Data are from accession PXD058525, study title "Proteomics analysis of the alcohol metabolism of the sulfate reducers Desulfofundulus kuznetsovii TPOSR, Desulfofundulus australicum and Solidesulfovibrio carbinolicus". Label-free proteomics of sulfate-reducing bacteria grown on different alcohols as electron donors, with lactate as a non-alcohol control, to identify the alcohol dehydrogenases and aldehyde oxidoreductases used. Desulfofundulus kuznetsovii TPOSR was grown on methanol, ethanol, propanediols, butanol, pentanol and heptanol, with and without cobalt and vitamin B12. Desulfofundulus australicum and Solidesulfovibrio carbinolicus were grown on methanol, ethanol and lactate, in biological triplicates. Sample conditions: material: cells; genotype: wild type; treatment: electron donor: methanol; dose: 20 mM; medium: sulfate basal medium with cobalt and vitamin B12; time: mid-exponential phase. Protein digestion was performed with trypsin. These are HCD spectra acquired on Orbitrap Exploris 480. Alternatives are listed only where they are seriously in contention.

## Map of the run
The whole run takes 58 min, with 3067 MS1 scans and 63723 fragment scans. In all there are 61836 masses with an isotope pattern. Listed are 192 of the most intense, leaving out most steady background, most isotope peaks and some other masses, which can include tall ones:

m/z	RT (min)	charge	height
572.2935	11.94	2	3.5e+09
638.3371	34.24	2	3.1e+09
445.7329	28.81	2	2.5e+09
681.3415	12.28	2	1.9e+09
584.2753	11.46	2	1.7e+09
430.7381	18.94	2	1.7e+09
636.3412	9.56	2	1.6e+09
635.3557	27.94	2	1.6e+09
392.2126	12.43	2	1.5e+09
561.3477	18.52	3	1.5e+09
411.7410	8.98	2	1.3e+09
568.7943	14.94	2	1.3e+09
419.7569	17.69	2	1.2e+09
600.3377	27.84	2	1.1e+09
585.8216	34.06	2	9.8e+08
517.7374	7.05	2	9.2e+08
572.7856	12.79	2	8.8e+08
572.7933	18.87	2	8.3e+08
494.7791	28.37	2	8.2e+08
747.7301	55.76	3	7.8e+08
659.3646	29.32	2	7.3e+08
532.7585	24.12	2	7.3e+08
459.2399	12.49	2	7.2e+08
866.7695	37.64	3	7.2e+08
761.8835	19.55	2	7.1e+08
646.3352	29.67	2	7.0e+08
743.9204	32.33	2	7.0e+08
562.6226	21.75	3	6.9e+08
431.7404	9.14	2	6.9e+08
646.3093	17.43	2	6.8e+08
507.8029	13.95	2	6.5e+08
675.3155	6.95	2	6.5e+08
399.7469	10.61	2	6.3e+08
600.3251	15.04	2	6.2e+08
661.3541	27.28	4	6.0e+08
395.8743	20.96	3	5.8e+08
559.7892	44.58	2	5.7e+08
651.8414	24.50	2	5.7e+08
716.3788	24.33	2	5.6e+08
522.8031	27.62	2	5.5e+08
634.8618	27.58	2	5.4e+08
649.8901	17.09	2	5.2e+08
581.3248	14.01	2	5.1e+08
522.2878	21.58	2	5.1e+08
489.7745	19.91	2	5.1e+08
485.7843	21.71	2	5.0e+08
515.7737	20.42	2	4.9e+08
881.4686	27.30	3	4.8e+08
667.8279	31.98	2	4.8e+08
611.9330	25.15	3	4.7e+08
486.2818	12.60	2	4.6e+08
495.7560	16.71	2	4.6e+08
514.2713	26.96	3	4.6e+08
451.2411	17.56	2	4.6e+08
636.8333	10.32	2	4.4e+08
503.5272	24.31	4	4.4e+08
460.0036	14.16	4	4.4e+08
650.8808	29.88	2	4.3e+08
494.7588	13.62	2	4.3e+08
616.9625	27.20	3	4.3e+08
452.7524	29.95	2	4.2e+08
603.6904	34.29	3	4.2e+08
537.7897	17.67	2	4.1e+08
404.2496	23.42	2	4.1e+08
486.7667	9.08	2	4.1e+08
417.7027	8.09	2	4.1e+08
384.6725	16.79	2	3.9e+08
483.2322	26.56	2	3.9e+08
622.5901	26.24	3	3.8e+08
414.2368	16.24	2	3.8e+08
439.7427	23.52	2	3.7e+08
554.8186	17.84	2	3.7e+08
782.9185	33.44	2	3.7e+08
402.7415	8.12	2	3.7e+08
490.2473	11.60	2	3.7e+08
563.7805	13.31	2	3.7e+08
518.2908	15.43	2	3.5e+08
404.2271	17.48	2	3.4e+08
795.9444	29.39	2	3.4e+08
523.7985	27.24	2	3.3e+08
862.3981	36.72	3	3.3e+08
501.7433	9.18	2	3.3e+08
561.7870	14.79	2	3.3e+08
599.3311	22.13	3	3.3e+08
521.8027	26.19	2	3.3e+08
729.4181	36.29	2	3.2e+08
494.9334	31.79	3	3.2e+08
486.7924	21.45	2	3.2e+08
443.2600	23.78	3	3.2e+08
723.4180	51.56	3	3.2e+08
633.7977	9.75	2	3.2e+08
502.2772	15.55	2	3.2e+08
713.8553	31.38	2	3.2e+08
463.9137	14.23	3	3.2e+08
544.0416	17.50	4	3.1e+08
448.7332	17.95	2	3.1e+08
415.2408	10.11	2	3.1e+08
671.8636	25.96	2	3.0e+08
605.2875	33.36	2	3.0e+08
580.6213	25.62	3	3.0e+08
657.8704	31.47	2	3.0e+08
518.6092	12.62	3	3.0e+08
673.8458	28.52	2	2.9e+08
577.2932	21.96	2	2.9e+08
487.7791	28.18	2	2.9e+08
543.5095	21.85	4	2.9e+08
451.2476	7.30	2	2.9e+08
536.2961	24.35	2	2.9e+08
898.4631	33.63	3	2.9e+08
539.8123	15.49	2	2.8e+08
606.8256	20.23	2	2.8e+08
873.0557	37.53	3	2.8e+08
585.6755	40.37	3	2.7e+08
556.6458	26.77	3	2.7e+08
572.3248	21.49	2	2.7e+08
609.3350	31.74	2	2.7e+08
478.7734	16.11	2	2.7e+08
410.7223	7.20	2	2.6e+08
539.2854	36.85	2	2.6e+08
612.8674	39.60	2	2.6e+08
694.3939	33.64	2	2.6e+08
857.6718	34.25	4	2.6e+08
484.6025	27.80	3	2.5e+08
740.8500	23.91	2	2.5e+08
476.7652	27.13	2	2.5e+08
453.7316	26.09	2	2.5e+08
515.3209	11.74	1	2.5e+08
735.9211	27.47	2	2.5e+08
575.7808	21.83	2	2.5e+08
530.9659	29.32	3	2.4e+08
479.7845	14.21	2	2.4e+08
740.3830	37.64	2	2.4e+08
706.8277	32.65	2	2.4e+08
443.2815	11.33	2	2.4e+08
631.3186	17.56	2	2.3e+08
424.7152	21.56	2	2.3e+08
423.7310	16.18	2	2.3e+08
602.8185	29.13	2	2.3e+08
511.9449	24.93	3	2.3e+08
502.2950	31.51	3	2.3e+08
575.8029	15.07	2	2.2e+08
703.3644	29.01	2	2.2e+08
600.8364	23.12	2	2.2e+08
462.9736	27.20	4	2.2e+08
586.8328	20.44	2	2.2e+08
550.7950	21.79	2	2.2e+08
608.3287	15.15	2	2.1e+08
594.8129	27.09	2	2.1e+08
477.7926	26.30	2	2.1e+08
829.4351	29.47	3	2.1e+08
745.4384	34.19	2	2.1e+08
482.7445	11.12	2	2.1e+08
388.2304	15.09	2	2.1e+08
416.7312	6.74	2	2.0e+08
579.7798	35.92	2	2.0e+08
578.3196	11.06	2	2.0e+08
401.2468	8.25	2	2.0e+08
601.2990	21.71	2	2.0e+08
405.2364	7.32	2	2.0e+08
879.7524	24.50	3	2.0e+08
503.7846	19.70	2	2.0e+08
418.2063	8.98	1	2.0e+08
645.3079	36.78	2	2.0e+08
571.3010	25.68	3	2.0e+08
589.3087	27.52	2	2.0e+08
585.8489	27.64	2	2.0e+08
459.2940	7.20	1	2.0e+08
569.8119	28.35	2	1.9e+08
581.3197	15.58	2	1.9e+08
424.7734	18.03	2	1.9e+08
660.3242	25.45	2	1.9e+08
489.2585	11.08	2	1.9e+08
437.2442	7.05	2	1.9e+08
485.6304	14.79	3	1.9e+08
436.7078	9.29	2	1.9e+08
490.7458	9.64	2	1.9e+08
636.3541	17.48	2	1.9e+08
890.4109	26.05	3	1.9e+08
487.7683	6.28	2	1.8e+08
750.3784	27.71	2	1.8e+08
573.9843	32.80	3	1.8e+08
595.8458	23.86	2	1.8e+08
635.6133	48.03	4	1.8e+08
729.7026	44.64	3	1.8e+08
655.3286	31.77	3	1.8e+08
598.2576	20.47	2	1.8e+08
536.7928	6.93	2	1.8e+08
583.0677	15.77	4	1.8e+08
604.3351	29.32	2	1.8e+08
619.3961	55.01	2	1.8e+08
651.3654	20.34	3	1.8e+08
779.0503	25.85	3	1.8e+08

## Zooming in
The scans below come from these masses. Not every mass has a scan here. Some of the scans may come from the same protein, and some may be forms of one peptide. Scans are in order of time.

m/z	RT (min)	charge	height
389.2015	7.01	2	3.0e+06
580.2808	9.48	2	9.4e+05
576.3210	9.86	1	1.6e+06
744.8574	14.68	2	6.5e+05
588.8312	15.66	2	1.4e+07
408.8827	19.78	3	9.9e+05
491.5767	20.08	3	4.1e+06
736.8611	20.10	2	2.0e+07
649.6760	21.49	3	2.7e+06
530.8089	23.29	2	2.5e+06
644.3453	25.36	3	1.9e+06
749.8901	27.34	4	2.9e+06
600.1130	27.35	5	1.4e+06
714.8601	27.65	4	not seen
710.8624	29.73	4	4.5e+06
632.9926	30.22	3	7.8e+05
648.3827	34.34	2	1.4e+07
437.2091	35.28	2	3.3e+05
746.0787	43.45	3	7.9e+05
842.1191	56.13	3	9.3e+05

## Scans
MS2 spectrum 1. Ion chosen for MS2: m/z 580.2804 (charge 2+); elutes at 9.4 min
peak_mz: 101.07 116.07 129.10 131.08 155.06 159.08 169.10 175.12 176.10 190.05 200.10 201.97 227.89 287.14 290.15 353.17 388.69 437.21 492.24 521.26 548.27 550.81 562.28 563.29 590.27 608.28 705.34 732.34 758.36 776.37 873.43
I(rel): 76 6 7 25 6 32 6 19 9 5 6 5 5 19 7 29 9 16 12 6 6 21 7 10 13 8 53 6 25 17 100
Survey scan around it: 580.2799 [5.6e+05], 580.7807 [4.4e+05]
Possible peptides: {"SAQPAPSGPNHP": 0.99}
Matched peaks: 873.43 [y9]; 101.07 [imm Q]; 705.34 [y7]; 159.08 [b2]; 353.17 [y7^2+]; 758.36 [y8-H2O]; 131.08 [a2]; 287.14 [b3]; 776.37 [y8]; 437.21 [y9^2+]; 590.27 [y6-H2O]; 492.24 [y10-H2O^2+]; 388.69 [y8^2+]; 608.28 [y6]; 169.10 [internal PA]; 116.07 [y1]; 200.10 [internal AQ]; 521.26 [y5]

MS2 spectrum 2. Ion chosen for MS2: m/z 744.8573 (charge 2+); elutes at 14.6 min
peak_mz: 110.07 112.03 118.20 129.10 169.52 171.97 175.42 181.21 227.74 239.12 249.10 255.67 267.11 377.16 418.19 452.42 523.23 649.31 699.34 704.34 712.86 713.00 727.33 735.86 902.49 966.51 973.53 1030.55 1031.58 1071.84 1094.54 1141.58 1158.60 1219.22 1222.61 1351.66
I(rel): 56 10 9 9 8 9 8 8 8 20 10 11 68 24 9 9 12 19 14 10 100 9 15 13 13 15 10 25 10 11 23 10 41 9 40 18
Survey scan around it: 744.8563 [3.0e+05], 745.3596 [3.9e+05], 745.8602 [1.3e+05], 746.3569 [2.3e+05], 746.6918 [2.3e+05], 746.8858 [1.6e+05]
Possible peptides: {"HEQGAGFIAQGM[+15.9949]AR": 0.90}
Matched peaks: 712.86 [precursor-CH4SO^2+]; 267.11 [b2]; 110.07 [imm H]; 1158.60 [y12-CH4SO]; 1222.61 [y12]; 1030.55 [y11-CH4SO]; 377.16 [b3-H2O]; 1094.54 [y11]; 239.12 [a2]; 649.31 [y6]; 1351.66 [y13]; 902.49 [y9-CH4SO]; 523.23 [b5]; 973.53 [y10-CH4SO]; 249.10 [b2-H2O]

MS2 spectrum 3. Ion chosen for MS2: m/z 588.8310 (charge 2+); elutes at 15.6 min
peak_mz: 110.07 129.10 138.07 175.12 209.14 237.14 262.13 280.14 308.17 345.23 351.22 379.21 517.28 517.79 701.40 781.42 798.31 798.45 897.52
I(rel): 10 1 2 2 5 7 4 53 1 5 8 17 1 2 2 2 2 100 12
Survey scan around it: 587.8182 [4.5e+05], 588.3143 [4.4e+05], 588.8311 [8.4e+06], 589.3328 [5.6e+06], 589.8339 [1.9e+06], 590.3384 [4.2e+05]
Possible peptides: {"AAHVPLAGDAVR": 0.99}
Matched peaks: 798.45 [y8]; 280.14 [b3]; 379.21 [b4]; 897.52 [y9]; 110.07 [imm H]; 351.22 [a4]; 237.14 [internal HV]; 209.14 [internal HV-CO]; 345.23 [y3]; 262.13 [b3-H2O]; 175.12 [y1]; 517.79 [y10^2+]; 701.40 [y7]; 781.42 [y8-NH3]; 517.28 [y5]; 308.17 [internal AHV]

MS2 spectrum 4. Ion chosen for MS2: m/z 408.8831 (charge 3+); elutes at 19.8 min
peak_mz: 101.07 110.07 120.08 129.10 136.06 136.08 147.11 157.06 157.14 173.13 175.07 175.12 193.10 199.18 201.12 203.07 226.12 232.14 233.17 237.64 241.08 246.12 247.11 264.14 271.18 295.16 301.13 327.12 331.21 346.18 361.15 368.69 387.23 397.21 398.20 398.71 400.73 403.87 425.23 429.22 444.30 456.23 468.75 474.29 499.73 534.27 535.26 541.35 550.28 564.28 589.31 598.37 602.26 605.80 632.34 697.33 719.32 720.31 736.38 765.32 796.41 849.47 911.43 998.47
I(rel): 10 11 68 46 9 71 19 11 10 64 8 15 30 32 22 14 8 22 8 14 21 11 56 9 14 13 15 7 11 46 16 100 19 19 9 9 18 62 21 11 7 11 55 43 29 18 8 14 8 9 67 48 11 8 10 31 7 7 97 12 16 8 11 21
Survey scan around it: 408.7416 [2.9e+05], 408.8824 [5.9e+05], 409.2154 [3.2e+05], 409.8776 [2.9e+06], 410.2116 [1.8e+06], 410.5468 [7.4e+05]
Possible peptides: {"ILSDVYHYSK": 0.99}
Matched peaks: 136.08 [imm Y]; 129.10 [y1-H2O]; 199.18 [a2]; 697.33 [y5]; 499.73 [y8^2+]; 998.47 [y8]; 397.21 [y3]; 147.11 [y1]; 534.27 [y4]; 796.41 [y6]; 456.23 [y7^2+]; 110.07 [imm H]; 911.43 [y7]; 398.71 [y6^2+]
Likely co-fragmented peptide: QYSIFDKNGR (3+, m/z 409.88): 175.12 [y1]; 232.14 [y2]; 346.18 [y3]; 589.31 [y5]; 736.38 [y6]; 849.47 [y7]

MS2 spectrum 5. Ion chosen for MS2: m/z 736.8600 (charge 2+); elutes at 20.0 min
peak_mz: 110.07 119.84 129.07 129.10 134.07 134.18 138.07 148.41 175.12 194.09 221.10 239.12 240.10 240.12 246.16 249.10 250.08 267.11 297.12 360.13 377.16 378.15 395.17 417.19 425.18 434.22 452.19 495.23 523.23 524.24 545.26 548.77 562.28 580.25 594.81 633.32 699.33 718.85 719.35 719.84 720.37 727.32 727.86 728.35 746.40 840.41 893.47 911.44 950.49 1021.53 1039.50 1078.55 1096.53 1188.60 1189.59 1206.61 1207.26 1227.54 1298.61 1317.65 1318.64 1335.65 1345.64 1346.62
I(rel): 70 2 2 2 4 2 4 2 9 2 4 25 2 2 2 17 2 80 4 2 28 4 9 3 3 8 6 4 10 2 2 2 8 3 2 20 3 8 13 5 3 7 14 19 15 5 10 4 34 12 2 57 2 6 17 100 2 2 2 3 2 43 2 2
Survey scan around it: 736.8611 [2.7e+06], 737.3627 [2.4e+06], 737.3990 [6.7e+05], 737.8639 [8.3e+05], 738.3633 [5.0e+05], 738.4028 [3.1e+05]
Relative to scan 2, this peptide measures about 15.99 Da lighter. The peaks in common include scan 2's b2 and b5. Shifted by that mass: scan 2's y6 to 633.32, y11 to 1078.55, y12 to 1206.61, y13 to 1335.65.
Possible peptides: {"HEQGAGFIAQGMAR": 0.99}
Matched peaks: 1206.61 [y12]; 267.11 [b2]; 110.07 [imm H]; 1078.55 [y11]; 1335.65 [y13]; 950.49 [y9]; 377.16 [b3-H2O]; 239.12 [a2]; 633.32 [y6]; 728.35 [precursor-NH3^2+]; 249.10 [b2-H2O]; 1189.59 [y12-NH3]; 746.40 [y7]; 727.86 [precursor-H2O^2+]; 1021.53 [y10]; 523.23 [b5]; 893.47 [y8]; 175.12 [y1]; 395.17 [b3]; 434.22 [y4]; 562.28 [y5]; 727.32 [b7]; 452.19 [b4]; 840.41 [b8]; 378.15 [b3-NH3]; 911.44 [b9]; 495.23 [a5]; 699.33 [a7]; 1317.65 [y13-H2O]; 580.25 [b6]; 417.19 [y4-NH3]; 1318.64 [y13-NH3]; 1039.50 [b10]; 129.07 [internal GA]; 545.26 [y5-NH3]; 1298.61 [b13]; 246.16 [y2]; 1096.53 [b11]; 548.77 [b11^2+]

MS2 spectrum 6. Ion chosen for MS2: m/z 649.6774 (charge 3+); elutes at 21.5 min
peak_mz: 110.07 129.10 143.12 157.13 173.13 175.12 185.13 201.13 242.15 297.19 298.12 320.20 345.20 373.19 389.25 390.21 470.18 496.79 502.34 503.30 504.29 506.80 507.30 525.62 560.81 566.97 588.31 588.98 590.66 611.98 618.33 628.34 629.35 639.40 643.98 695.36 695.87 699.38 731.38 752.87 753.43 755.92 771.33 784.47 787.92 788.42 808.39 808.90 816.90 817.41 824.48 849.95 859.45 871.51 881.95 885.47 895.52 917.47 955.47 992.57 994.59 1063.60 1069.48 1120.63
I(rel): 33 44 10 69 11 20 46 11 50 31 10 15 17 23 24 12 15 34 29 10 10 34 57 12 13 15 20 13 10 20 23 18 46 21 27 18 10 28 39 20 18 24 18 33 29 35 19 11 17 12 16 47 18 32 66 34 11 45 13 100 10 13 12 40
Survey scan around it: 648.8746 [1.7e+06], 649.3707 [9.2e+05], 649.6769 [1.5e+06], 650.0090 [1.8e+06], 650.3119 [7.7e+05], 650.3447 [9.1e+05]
Possible peptides: {"LAGMIGM[+15.9949]HGAPAANHLLTR": 0.99}
Matched peaks: 992.57 [y9]; 157.13 [a2]; 881.95 [y17^2+]; 242.15 [b3]; 849.95 [y17-CH4SO^2+]; 629.35 [y12^2+]; 185.13 [b2]; 917.47 [y18^2+]; 1120.63 [y11]; 731.38 [y14^2+]; 788.42 [y15^2+ M+1]; 496.79 [y9^2+]; 885.47 [y18-CH4SO^2+]; 110.07 [imm H]; 502.34 [y4]; 787.92 [y15^2+]; 699.38 [y14-CH4SO^2+]; 755.92 [y15-CH4SO^2+]; 389.25 [y3]; 373.19 [b4]; 639.40 [y5]; 588.31 [y17^3+]; 175.12 [y1]; 611.98 [y18^3+]; 628.34 [precursor-CH4SO^3+]; 345.20 [a4]; 824.48 [y7]; 320.20 [y5^2+]; 560.81 [y11^2+]; 1063.60 [y10]; 895.52 [y8]

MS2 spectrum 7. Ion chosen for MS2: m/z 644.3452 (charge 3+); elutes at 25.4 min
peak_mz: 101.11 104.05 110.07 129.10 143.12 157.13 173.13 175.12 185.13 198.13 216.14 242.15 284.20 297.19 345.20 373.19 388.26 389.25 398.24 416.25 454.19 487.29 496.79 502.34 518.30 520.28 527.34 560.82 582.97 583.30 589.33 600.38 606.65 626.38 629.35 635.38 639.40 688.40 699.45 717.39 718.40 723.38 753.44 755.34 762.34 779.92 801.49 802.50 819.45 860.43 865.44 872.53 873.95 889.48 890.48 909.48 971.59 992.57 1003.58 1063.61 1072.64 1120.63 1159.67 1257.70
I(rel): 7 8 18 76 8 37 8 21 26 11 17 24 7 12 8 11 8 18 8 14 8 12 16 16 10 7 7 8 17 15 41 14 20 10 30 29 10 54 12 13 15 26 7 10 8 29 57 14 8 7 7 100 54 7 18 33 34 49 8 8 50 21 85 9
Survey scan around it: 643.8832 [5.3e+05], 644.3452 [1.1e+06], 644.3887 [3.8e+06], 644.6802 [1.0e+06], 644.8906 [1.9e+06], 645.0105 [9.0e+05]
Relative to scan 6, this peptide measures about 16.00 Da lighter. The peaks in common include scan 6's y4, y5, y9, y9^2+, y10, y11, y11^2+ and y12^2+. Moved by the same mass, divided by the ion's charge: that scan's y14^2+ to 723.38, y15^2+ to 779.92, y17^2+ to 873.95, y17^3+ to 582.97, y18^2+ to 909.48.
Possible peptides: {"LAGMIGMHGAPAANHLLTR": 0.99}
Matched peaks: 873.95 [y17^2+]; 992.57 [y9]; 157.13 [a2]; 909.48 [y18^2+]; 629.35 [y12^2+]; 779.92 [y15^2+]; 723.38 [y14^2+]; 185.13 [b2]; 242.15 [b3]; 1120.63 [y11]; 175.12 [y1]; 606.65 [y18^3+]; 110.07 [imm H]; 389.25 [y3]; 582.97 [y17^3+]; 502.34 [y4]; 496.79 [y9^2+]; 373.19 [b4]; 639.40 [y5]; 1257.70 [y12]; 345.20 [a4]; 1063.61 [y10]; 560.82 [y11^2+]; 104.05 [imm M]; 753.44 [y6]; 865.44 [y17-NH3^2+]
Likely co-fragmented peptide: KSTVALVAETLR (2+, m/z 644.39): 216.14 [b2]; 416.25 [b4]; 487.29 [b5]; 518.30 [y4]; 589.33 [y5]; 600.38 [b6]; 688.40 [y6]; 801.49 [y7]; 872.53 [y8]; 971.59 [y9]; 1072.64 [y10]; 1159.67 [y11]

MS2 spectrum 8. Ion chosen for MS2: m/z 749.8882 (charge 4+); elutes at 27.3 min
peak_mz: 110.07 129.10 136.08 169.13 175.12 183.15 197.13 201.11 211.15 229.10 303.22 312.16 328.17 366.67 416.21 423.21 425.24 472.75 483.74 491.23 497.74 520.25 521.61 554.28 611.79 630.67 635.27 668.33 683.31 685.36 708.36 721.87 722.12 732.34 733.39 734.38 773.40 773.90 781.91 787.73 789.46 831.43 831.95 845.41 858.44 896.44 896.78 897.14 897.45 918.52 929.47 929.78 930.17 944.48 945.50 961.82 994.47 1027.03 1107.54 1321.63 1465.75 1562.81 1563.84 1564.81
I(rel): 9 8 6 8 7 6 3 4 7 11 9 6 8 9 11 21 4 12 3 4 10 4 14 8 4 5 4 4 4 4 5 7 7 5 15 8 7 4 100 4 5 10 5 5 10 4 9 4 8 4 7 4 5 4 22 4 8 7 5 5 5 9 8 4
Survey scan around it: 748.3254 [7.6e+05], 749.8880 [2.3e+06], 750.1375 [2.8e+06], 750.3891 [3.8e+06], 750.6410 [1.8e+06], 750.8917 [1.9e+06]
Possible peptides: {"IPVDPDAHVYPMVPPGAANHEMILEKR": 0.99}
Matched peaks: 781.91 [y14^2+]; 945.50 [y17^2+]; 423.21 [b8^2+]; 733.39 [y13^2+]; 521.61 [y14^3+]; 472.75 [b9^2+]; 229.10 [internal PM]; 303.22 [y2]; 110.07 [imm H]; 1562.81 [y14]; 896.78 [y24^3+ M+1]; 169.13 [internal PV-CO]; 554.28 [b10^2+]; 328.17 [internal PMV]; 773.40 [y14-NH3^2+]; 211.15 [b2]; 1027.03 [y18^2+]; 175.12 [y1]; 929.47 [y25^3+]; 183.15 [a2]; 136.08 [imm Y]; 312.16 [internal PVD]; 1465.75 [y13]; 845.41 [b8]; 789.46 [y6]; 1107.54 [b10]; 708.36 [b7]; 630.67 [y17^3+]; 944.48 [b9]; 918.52 [y7]; 896.44 [y24^3+]; 491.23 [internal VYPM]; 683.31 [internal PDAHVY]; 520.25 [internal PDAHV]; 961.82 [y26^3+]; 668.33 [b12^2+]; 425.24 [b4]; 201.11 [internal PM-CO]; 197.13 [internal PV]

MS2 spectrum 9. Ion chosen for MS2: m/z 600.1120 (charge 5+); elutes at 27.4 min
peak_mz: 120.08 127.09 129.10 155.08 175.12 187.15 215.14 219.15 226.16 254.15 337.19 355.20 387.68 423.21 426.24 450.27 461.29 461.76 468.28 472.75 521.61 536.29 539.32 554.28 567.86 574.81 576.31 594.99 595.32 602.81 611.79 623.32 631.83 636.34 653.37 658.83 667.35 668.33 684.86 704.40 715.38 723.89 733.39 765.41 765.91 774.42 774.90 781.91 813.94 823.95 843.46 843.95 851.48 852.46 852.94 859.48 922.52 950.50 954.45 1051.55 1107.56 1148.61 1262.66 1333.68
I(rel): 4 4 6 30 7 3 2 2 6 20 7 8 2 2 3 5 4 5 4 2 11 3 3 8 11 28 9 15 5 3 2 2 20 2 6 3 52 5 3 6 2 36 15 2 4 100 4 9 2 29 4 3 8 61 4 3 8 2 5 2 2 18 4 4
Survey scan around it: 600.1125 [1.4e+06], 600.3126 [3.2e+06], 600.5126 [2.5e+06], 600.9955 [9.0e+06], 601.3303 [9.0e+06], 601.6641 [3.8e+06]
Same neutral mass as scan 8, at another charge and at about the same time. The peaks in common include that scan's b9^2+, b10, b10^2+, b12^2+, y1, y13^2+, y14^2+ and y14^3+.
Possible peptides: {"IPVDPDAHVYPMVPPGAANHEMILEKR": 0.90}
Matched peaks: 733.39 [y13^2+]; 521.61 [y14^3+]; 576.31 [y9-H2O^2+]; 781.91 [y14^2+]; 554.28 [b10^2+]; 175.12 [y1]; 668.33 [b12^2+]; 684.86 [y12^2+]; 602.81 [b11^2+]; 1107.56 [b10]; 472.75 [b9^2+]; 423.21 [b8^2+]

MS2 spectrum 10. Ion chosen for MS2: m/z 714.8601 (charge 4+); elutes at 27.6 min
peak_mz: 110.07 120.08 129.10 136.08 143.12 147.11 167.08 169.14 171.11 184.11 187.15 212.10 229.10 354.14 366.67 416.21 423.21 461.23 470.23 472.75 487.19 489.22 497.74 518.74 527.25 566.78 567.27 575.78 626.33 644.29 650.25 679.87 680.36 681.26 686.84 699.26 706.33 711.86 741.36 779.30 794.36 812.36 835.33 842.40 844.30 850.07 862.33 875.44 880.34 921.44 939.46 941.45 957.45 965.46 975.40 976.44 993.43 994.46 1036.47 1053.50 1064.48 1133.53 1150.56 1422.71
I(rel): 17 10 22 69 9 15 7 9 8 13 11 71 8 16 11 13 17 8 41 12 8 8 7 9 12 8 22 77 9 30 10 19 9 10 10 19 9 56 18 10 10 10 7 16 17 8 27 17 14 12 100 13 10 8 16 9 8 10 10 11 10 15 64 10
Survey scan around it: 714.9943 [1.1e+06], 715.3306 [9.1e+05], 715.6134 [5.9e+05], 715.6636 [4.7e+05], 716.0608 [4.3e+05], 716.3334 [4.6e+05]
Compared with scan 9, the neutral mass is about 140.11 Da lighter. Shared peaks include that scan's b8^2+ and b9^2+. Moved by the same mass, divided by the ion's charge: scan 9's y14^2+ to 711.86 (y13^2+ here).
Possible peptides: {"IPVDPDAHVYPMVPPGAANHEM[+15.9949]ILEK": 0.60}
Matched peaks: 136.08 [imm Y]; 711.86 [y13^2+]; 129.10 [y1-H2O]; 110.07 [imm H]; 875.44 [y16^2+]; 423.21 [b8^2+]; 147.11 [y1]; 472.75 [b9^2+]; 1422.71 [y13]

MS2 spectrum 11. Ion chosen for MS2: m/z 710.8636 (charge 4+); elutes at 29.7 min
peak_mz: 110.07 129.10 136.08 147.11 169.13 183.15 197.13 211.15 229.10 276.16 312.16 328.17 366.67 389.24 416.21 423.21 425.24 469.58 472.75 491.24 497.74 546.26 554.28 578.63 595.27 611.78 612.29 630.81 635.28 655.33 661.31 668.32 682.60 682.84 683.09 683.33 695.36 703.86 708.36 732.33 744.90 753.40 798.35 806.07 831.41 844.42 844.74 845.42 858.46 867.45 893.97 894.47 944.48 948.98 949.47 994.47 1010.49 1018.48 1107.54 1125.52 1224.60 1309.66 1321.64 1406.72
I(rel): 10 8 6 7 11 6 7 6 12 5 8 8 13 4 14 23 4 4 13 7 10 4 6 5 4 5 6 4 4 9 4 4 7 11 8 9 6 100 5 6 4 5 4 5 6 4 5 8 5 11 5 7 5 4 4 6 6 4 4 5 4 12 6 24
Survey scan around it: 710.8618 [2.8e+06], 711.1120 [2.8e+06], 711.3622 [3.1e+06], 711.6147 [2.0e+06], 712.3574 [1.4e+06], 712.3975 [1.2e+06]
Against scan 9, the neutral mass is about 156.10 Da lighter. Recurring here: scan 9's b8^2+, b9^2+, b10, b10^2+ and b12^2+. Shifted by that mass, divided by the ion's charge: that scan's y13^2+ to 655.33 (y12^2+ here), y14^2+ to 703.86 (y13^2+ here), y14^3+ to 469.58 (y13^3+ here).
Possible peptides: {"IPVDPDAHVYPMVPPGAANHEMILEK": 0.99}
Matched peaks: 703.86 [y13^2+]; 1406.72 [y13]; 423.21 [b8^2+]; 472.75 [b9^2+]; 229.10 [internal PM]; 1309.66 [y12]; 169.13 [internal PV-CO]; 867.45 [y16^2+]; 110.07 [imm H]; 655.33 [y12^2+]; 845.42 [b8]; 129.10 [y1-H2O]; 312.16 [internal PVD]; 328.17 [internal PMV]; 147.11 [y1]; 197.13 [internal PV]; 491.24 [internal VYPM]; 136.08 [imm Y]; 554.28 [b10^2+]; 211.15 [b2]; 695.36 [y13-NH3^2+]; 183.15 [a2]; 944.48 [b9]; 578.63 [y16^3+]; 708.36 [b7]; 276.16 [y2]; 753.40 [y14^2+]; 806.07 [y22^3+]; 844.42 [y23^3+]; 425.24 [b4]; 389.24 [y3]; 1107.54 [b10]; 948.98 [y17^2+]; 668.32 [b12^2+]; 595.27 [internal PVDPDA]; 469.58 [y13^3+]

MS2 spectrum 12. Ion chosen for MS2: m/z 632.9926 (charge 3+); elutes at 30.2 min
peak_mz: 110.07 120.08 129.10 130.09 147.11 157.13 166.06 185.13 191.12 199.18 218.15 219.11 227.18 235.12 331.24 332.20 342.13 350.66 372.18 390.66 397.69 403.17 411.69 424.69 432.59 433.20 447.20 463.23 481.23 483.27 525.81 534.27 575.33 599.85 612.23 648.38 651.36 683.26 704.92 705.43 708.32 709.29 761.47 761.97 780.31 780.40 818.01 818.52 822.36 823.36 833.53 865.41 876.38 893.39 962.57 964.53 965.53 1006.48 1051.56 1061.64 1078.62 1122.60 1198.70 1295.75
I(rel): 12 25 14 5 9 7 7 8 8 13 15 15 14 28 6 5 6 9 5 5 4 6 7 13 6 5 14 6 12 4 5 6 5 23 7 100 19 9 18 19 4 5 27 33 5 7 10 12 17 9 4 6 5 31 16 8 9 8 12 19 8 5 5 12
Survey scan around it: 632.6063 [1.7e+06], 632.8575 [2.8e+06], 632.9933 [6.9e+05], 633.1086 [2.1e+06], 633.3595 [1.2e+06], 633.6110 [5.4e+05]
Possible peptides: {"FALAGEDAASALEPEHLR": 0.90}
Matched peaks: 120.08 [imm F]; 651.36 [y5]; 219.11 [b2]; 110.07 [imm H]; 1051.56 [y9]; 965.53 [y8 M+1]; 964.53 [y8]; 191.12 [a2]; 780.40 [y6]; 1122.60 [y10]; 332.20 [b3]

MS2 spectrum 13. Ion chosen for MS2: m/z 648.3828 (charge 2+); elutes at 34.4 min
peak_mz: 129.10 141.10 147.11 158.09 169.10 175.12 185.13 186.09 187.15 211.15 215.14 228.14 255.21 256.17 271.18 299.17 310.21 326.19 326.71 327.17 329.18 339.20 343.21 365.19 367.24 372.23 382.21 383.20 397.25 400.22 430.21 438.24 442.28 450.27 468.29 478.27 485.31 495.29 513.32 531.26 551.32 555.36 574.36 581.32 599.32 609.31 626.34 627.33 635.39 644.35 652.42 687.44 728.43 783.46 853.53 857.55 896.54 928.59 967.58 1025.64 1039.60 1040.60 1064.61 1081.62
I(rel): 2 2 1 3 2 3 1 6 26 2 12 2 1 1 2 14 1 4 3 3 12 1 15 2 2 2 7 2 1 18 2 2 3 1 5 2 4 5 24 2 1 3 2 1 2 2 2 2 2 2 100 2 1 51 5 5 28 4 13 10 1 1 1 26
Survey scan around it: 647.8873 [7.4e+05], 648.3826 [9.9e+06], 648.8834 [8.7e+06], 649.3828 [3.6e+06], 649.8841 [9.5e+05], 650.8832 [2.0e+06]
Possible peptides: {"TLNALMPLVPAR": 0.99}
Matched peaks: 652.42 [y6]; 783.46 [y7]; 896.54 [y8]; 187.15 [a2]; 1081.62 [y10]; 400.22 [b4]; 343.21 [y3]; 299.17 [internal LNA]; 967.58 [y9]; 329.18 [b3]; 215.14 [b2]; 382.21 [b4-H2O]; 186.09 [internal NA]; 495.29 [b5-H2O]; 326.19 [y3-NH3]; 175.12 [y1]; 442.28 [y4]; 158.09 [y1-NH3]; 326.71 [y6^2+]; 555.36 [y5]; 383.20 [b4-NH3]; 430.21 [internal NALM]; 228.14 [internal LN]; 169.10 [internal PA]; 626.34 [b6-H2O]; 635.39 [y6-NH3]; 372.23 [a4]; 211.15 [internal PL]; 141.10 [internal PA-CO]; 644.35 [b6]; 310.21 [internal PLV]; 185.13 [internal AL]

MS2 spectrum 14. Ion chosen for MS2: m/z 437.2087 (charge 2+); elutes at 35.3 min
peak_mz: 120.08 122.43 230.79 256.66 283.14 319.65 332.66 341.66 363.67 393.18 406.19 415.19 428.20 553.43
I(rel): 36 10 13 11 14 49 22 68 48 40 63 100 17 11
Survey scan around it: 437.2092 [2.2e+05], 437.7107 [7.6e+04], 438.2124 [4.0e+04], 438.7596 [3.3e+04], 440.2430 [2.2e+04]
Possible peptides: unidentified

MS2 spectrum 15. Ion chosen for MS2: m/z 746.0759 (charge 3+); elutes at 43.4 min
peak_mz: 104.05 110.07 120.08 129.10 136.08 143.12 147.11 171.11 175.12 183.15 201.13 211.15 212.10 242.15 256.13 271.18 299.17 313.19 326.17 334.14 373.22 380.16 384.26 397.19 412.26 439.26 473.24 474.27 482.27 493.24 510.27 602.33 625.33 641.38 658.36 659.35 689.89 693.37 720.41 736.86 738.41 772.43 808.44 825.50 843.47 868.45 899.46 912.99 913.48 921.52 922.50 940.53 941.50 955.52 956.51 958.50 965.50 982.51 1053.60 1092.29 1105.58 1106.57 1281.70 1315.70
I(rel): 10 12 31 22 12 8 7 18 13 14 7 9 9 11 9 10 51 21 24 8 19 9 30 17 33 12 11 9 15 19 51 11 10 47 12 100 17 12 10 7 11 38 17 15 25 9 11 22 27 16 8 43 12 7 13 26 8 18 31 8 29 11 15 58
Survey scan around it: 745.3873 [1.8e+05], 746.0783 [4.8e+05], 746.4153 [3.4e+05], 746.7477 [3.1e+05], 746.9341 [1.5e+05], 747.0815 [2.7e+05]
Possible peptides: {"AVAGIPGGANLPLFDAIGQTPTR": 0.99}
Matched peaks: 659.35 [y6]; 1315.70 [y12]; 510.27 [internal PGGANL]; 299.17 [b4]; 772.43 [y7]; 412.26 [b5]; 120.08 [imm F]; 384.26 [a5]; 1105.58 [y10]; 958.50 [y9]; 843.47 [y8]; 912.99 [y18^2+]; 373.22 [y3]; 171.11 [b2]; 397.19 [internal PGGAN]; 808.44 [b10]; 921.52 [b11]; 183.15 [internal IP-CO]; 175.12 [y1]; 658.36 [y12^2+]; 242.15 [b3]; 473.24 [internal PLFD]; 602.33 [y5]; 271.18 [a4]; 211.15 [internal IP]; 212.10 [internal PGG]; 474.27 [y4]; 143.12 [a2]; 334.14 [internal FDA]

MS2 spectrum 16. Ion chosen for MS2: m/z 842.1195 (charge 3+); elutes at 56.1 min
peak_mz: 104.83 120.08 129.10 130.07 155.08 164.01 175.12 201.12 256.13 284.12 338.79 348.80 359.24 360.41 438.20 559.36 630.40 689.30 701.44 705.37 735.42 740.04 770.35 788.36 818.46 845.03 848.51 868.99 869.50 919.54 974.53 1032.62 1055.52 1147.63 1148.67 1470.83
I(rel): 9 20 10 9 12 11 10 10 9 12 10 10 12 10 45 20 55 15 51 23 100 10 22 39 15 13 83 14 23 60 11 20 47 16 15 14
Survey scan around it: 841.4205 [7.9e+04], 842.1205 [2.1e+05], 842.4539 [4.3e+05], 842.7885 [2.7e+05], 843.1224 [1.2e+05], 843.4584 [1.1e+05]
Possible peptides: {"AGSGWTEVPGLPGPADLAFAASLLAR": 0.90}
Matched peaks: 735.42 [y15^2+]; 848.51 [y8]; 919.54 [y9]; 630.40 [y6]; 701.44 [y7]; 1055.52 [b11]; 438.20 [internal PGPAD]; 788.36 [b8]; 770.35 [b8-H2O]; 1032.62 [y10]; 120.08 [imm F]; 559.36 [y5]; 689.30 [b7]; 868.99 [y18^2+]; 359.24 [y3]; 155.08 [internal PG]; 974.53 [y20-NH3^2+]; 175.12 [y1]; 201.12 [internal SL]

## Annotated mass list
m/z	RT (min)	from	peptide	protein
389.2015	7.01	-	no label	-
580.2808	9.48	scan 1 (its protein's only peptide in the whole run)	SAQPAPSGPNHP	TVP38/TMEM64 family membrane protein (A0A4P6HQA7) (rests on one peptide)
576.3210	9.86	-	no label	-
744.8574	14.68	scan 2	HEQGAGFIAQGM[+15.9949]AR	ilvB
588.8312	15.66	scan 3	AAHVPLAGDAVR	ilvB
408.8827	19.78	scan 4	ILSDVYHYSK	Uncharacterized protein (A0A4P6HPT8)
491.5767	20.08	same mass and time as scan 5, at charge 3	HEQGAGFIAQGMAR	ilvB
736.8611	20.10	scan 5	HEQGAGFIAQGMAR	ilvB
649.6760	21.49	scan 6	LAGMIGM[+15.9949]HGAPAANHLLTR	ilvB
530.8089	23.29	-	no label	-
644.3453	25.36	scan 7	LAGMIGMHGAPAANHLLTR	ilvB
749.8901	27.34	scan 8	IPVDPDAHVYPMVPPGAANHEMILEKR	ilvB
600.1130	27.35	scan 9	IPVDPDAHVYPMVPPGAANHEMILEKR	ilvB
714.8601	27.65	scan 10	IPVDPDAHVYPMVPPGAANHEM[+15.9949]ILEK (uncertain)	ilvB, if the peptide is right
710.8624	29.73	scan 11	IPVDPDAHVYPMVPPGAANHEMILEK	ilvB
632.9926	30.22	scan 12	FALAGEDAASALEPEHLR	Uncharacterized protein (A0A4P6HPT8)
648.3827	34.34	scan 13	TLNALMPLVPAR	ilvB
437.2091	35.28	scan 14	no label	-
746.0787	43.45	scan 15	AVAGIPGGANLPLFDAIGQTPTR	ilvB
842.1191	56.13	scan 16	AGSGWTEVPGLPGPADLAFAASLLAR	ilvB

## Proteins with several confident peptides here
- Scans 2, 3, 5, 6, 7, 8, 9, 11, 13, 15 and 16: 8 peptides of Acetolactate synthase (ilvB, A0A4P6HZ04, Solidesulfovibrio carbinolicus). These scans cover residues 21-43, 49-62, 179-204, 251-269, 312-335 and 532-558 of its 564 residues. Scan 10 may belong here too.
- Scans 4 and 12: 2 peptides of Uncharacterized protein (C3Y92_18525, A0A4P6HPT8, Solidesulfovibrio carbinolicus). These scans cover residues 73-100 of its 169 residues.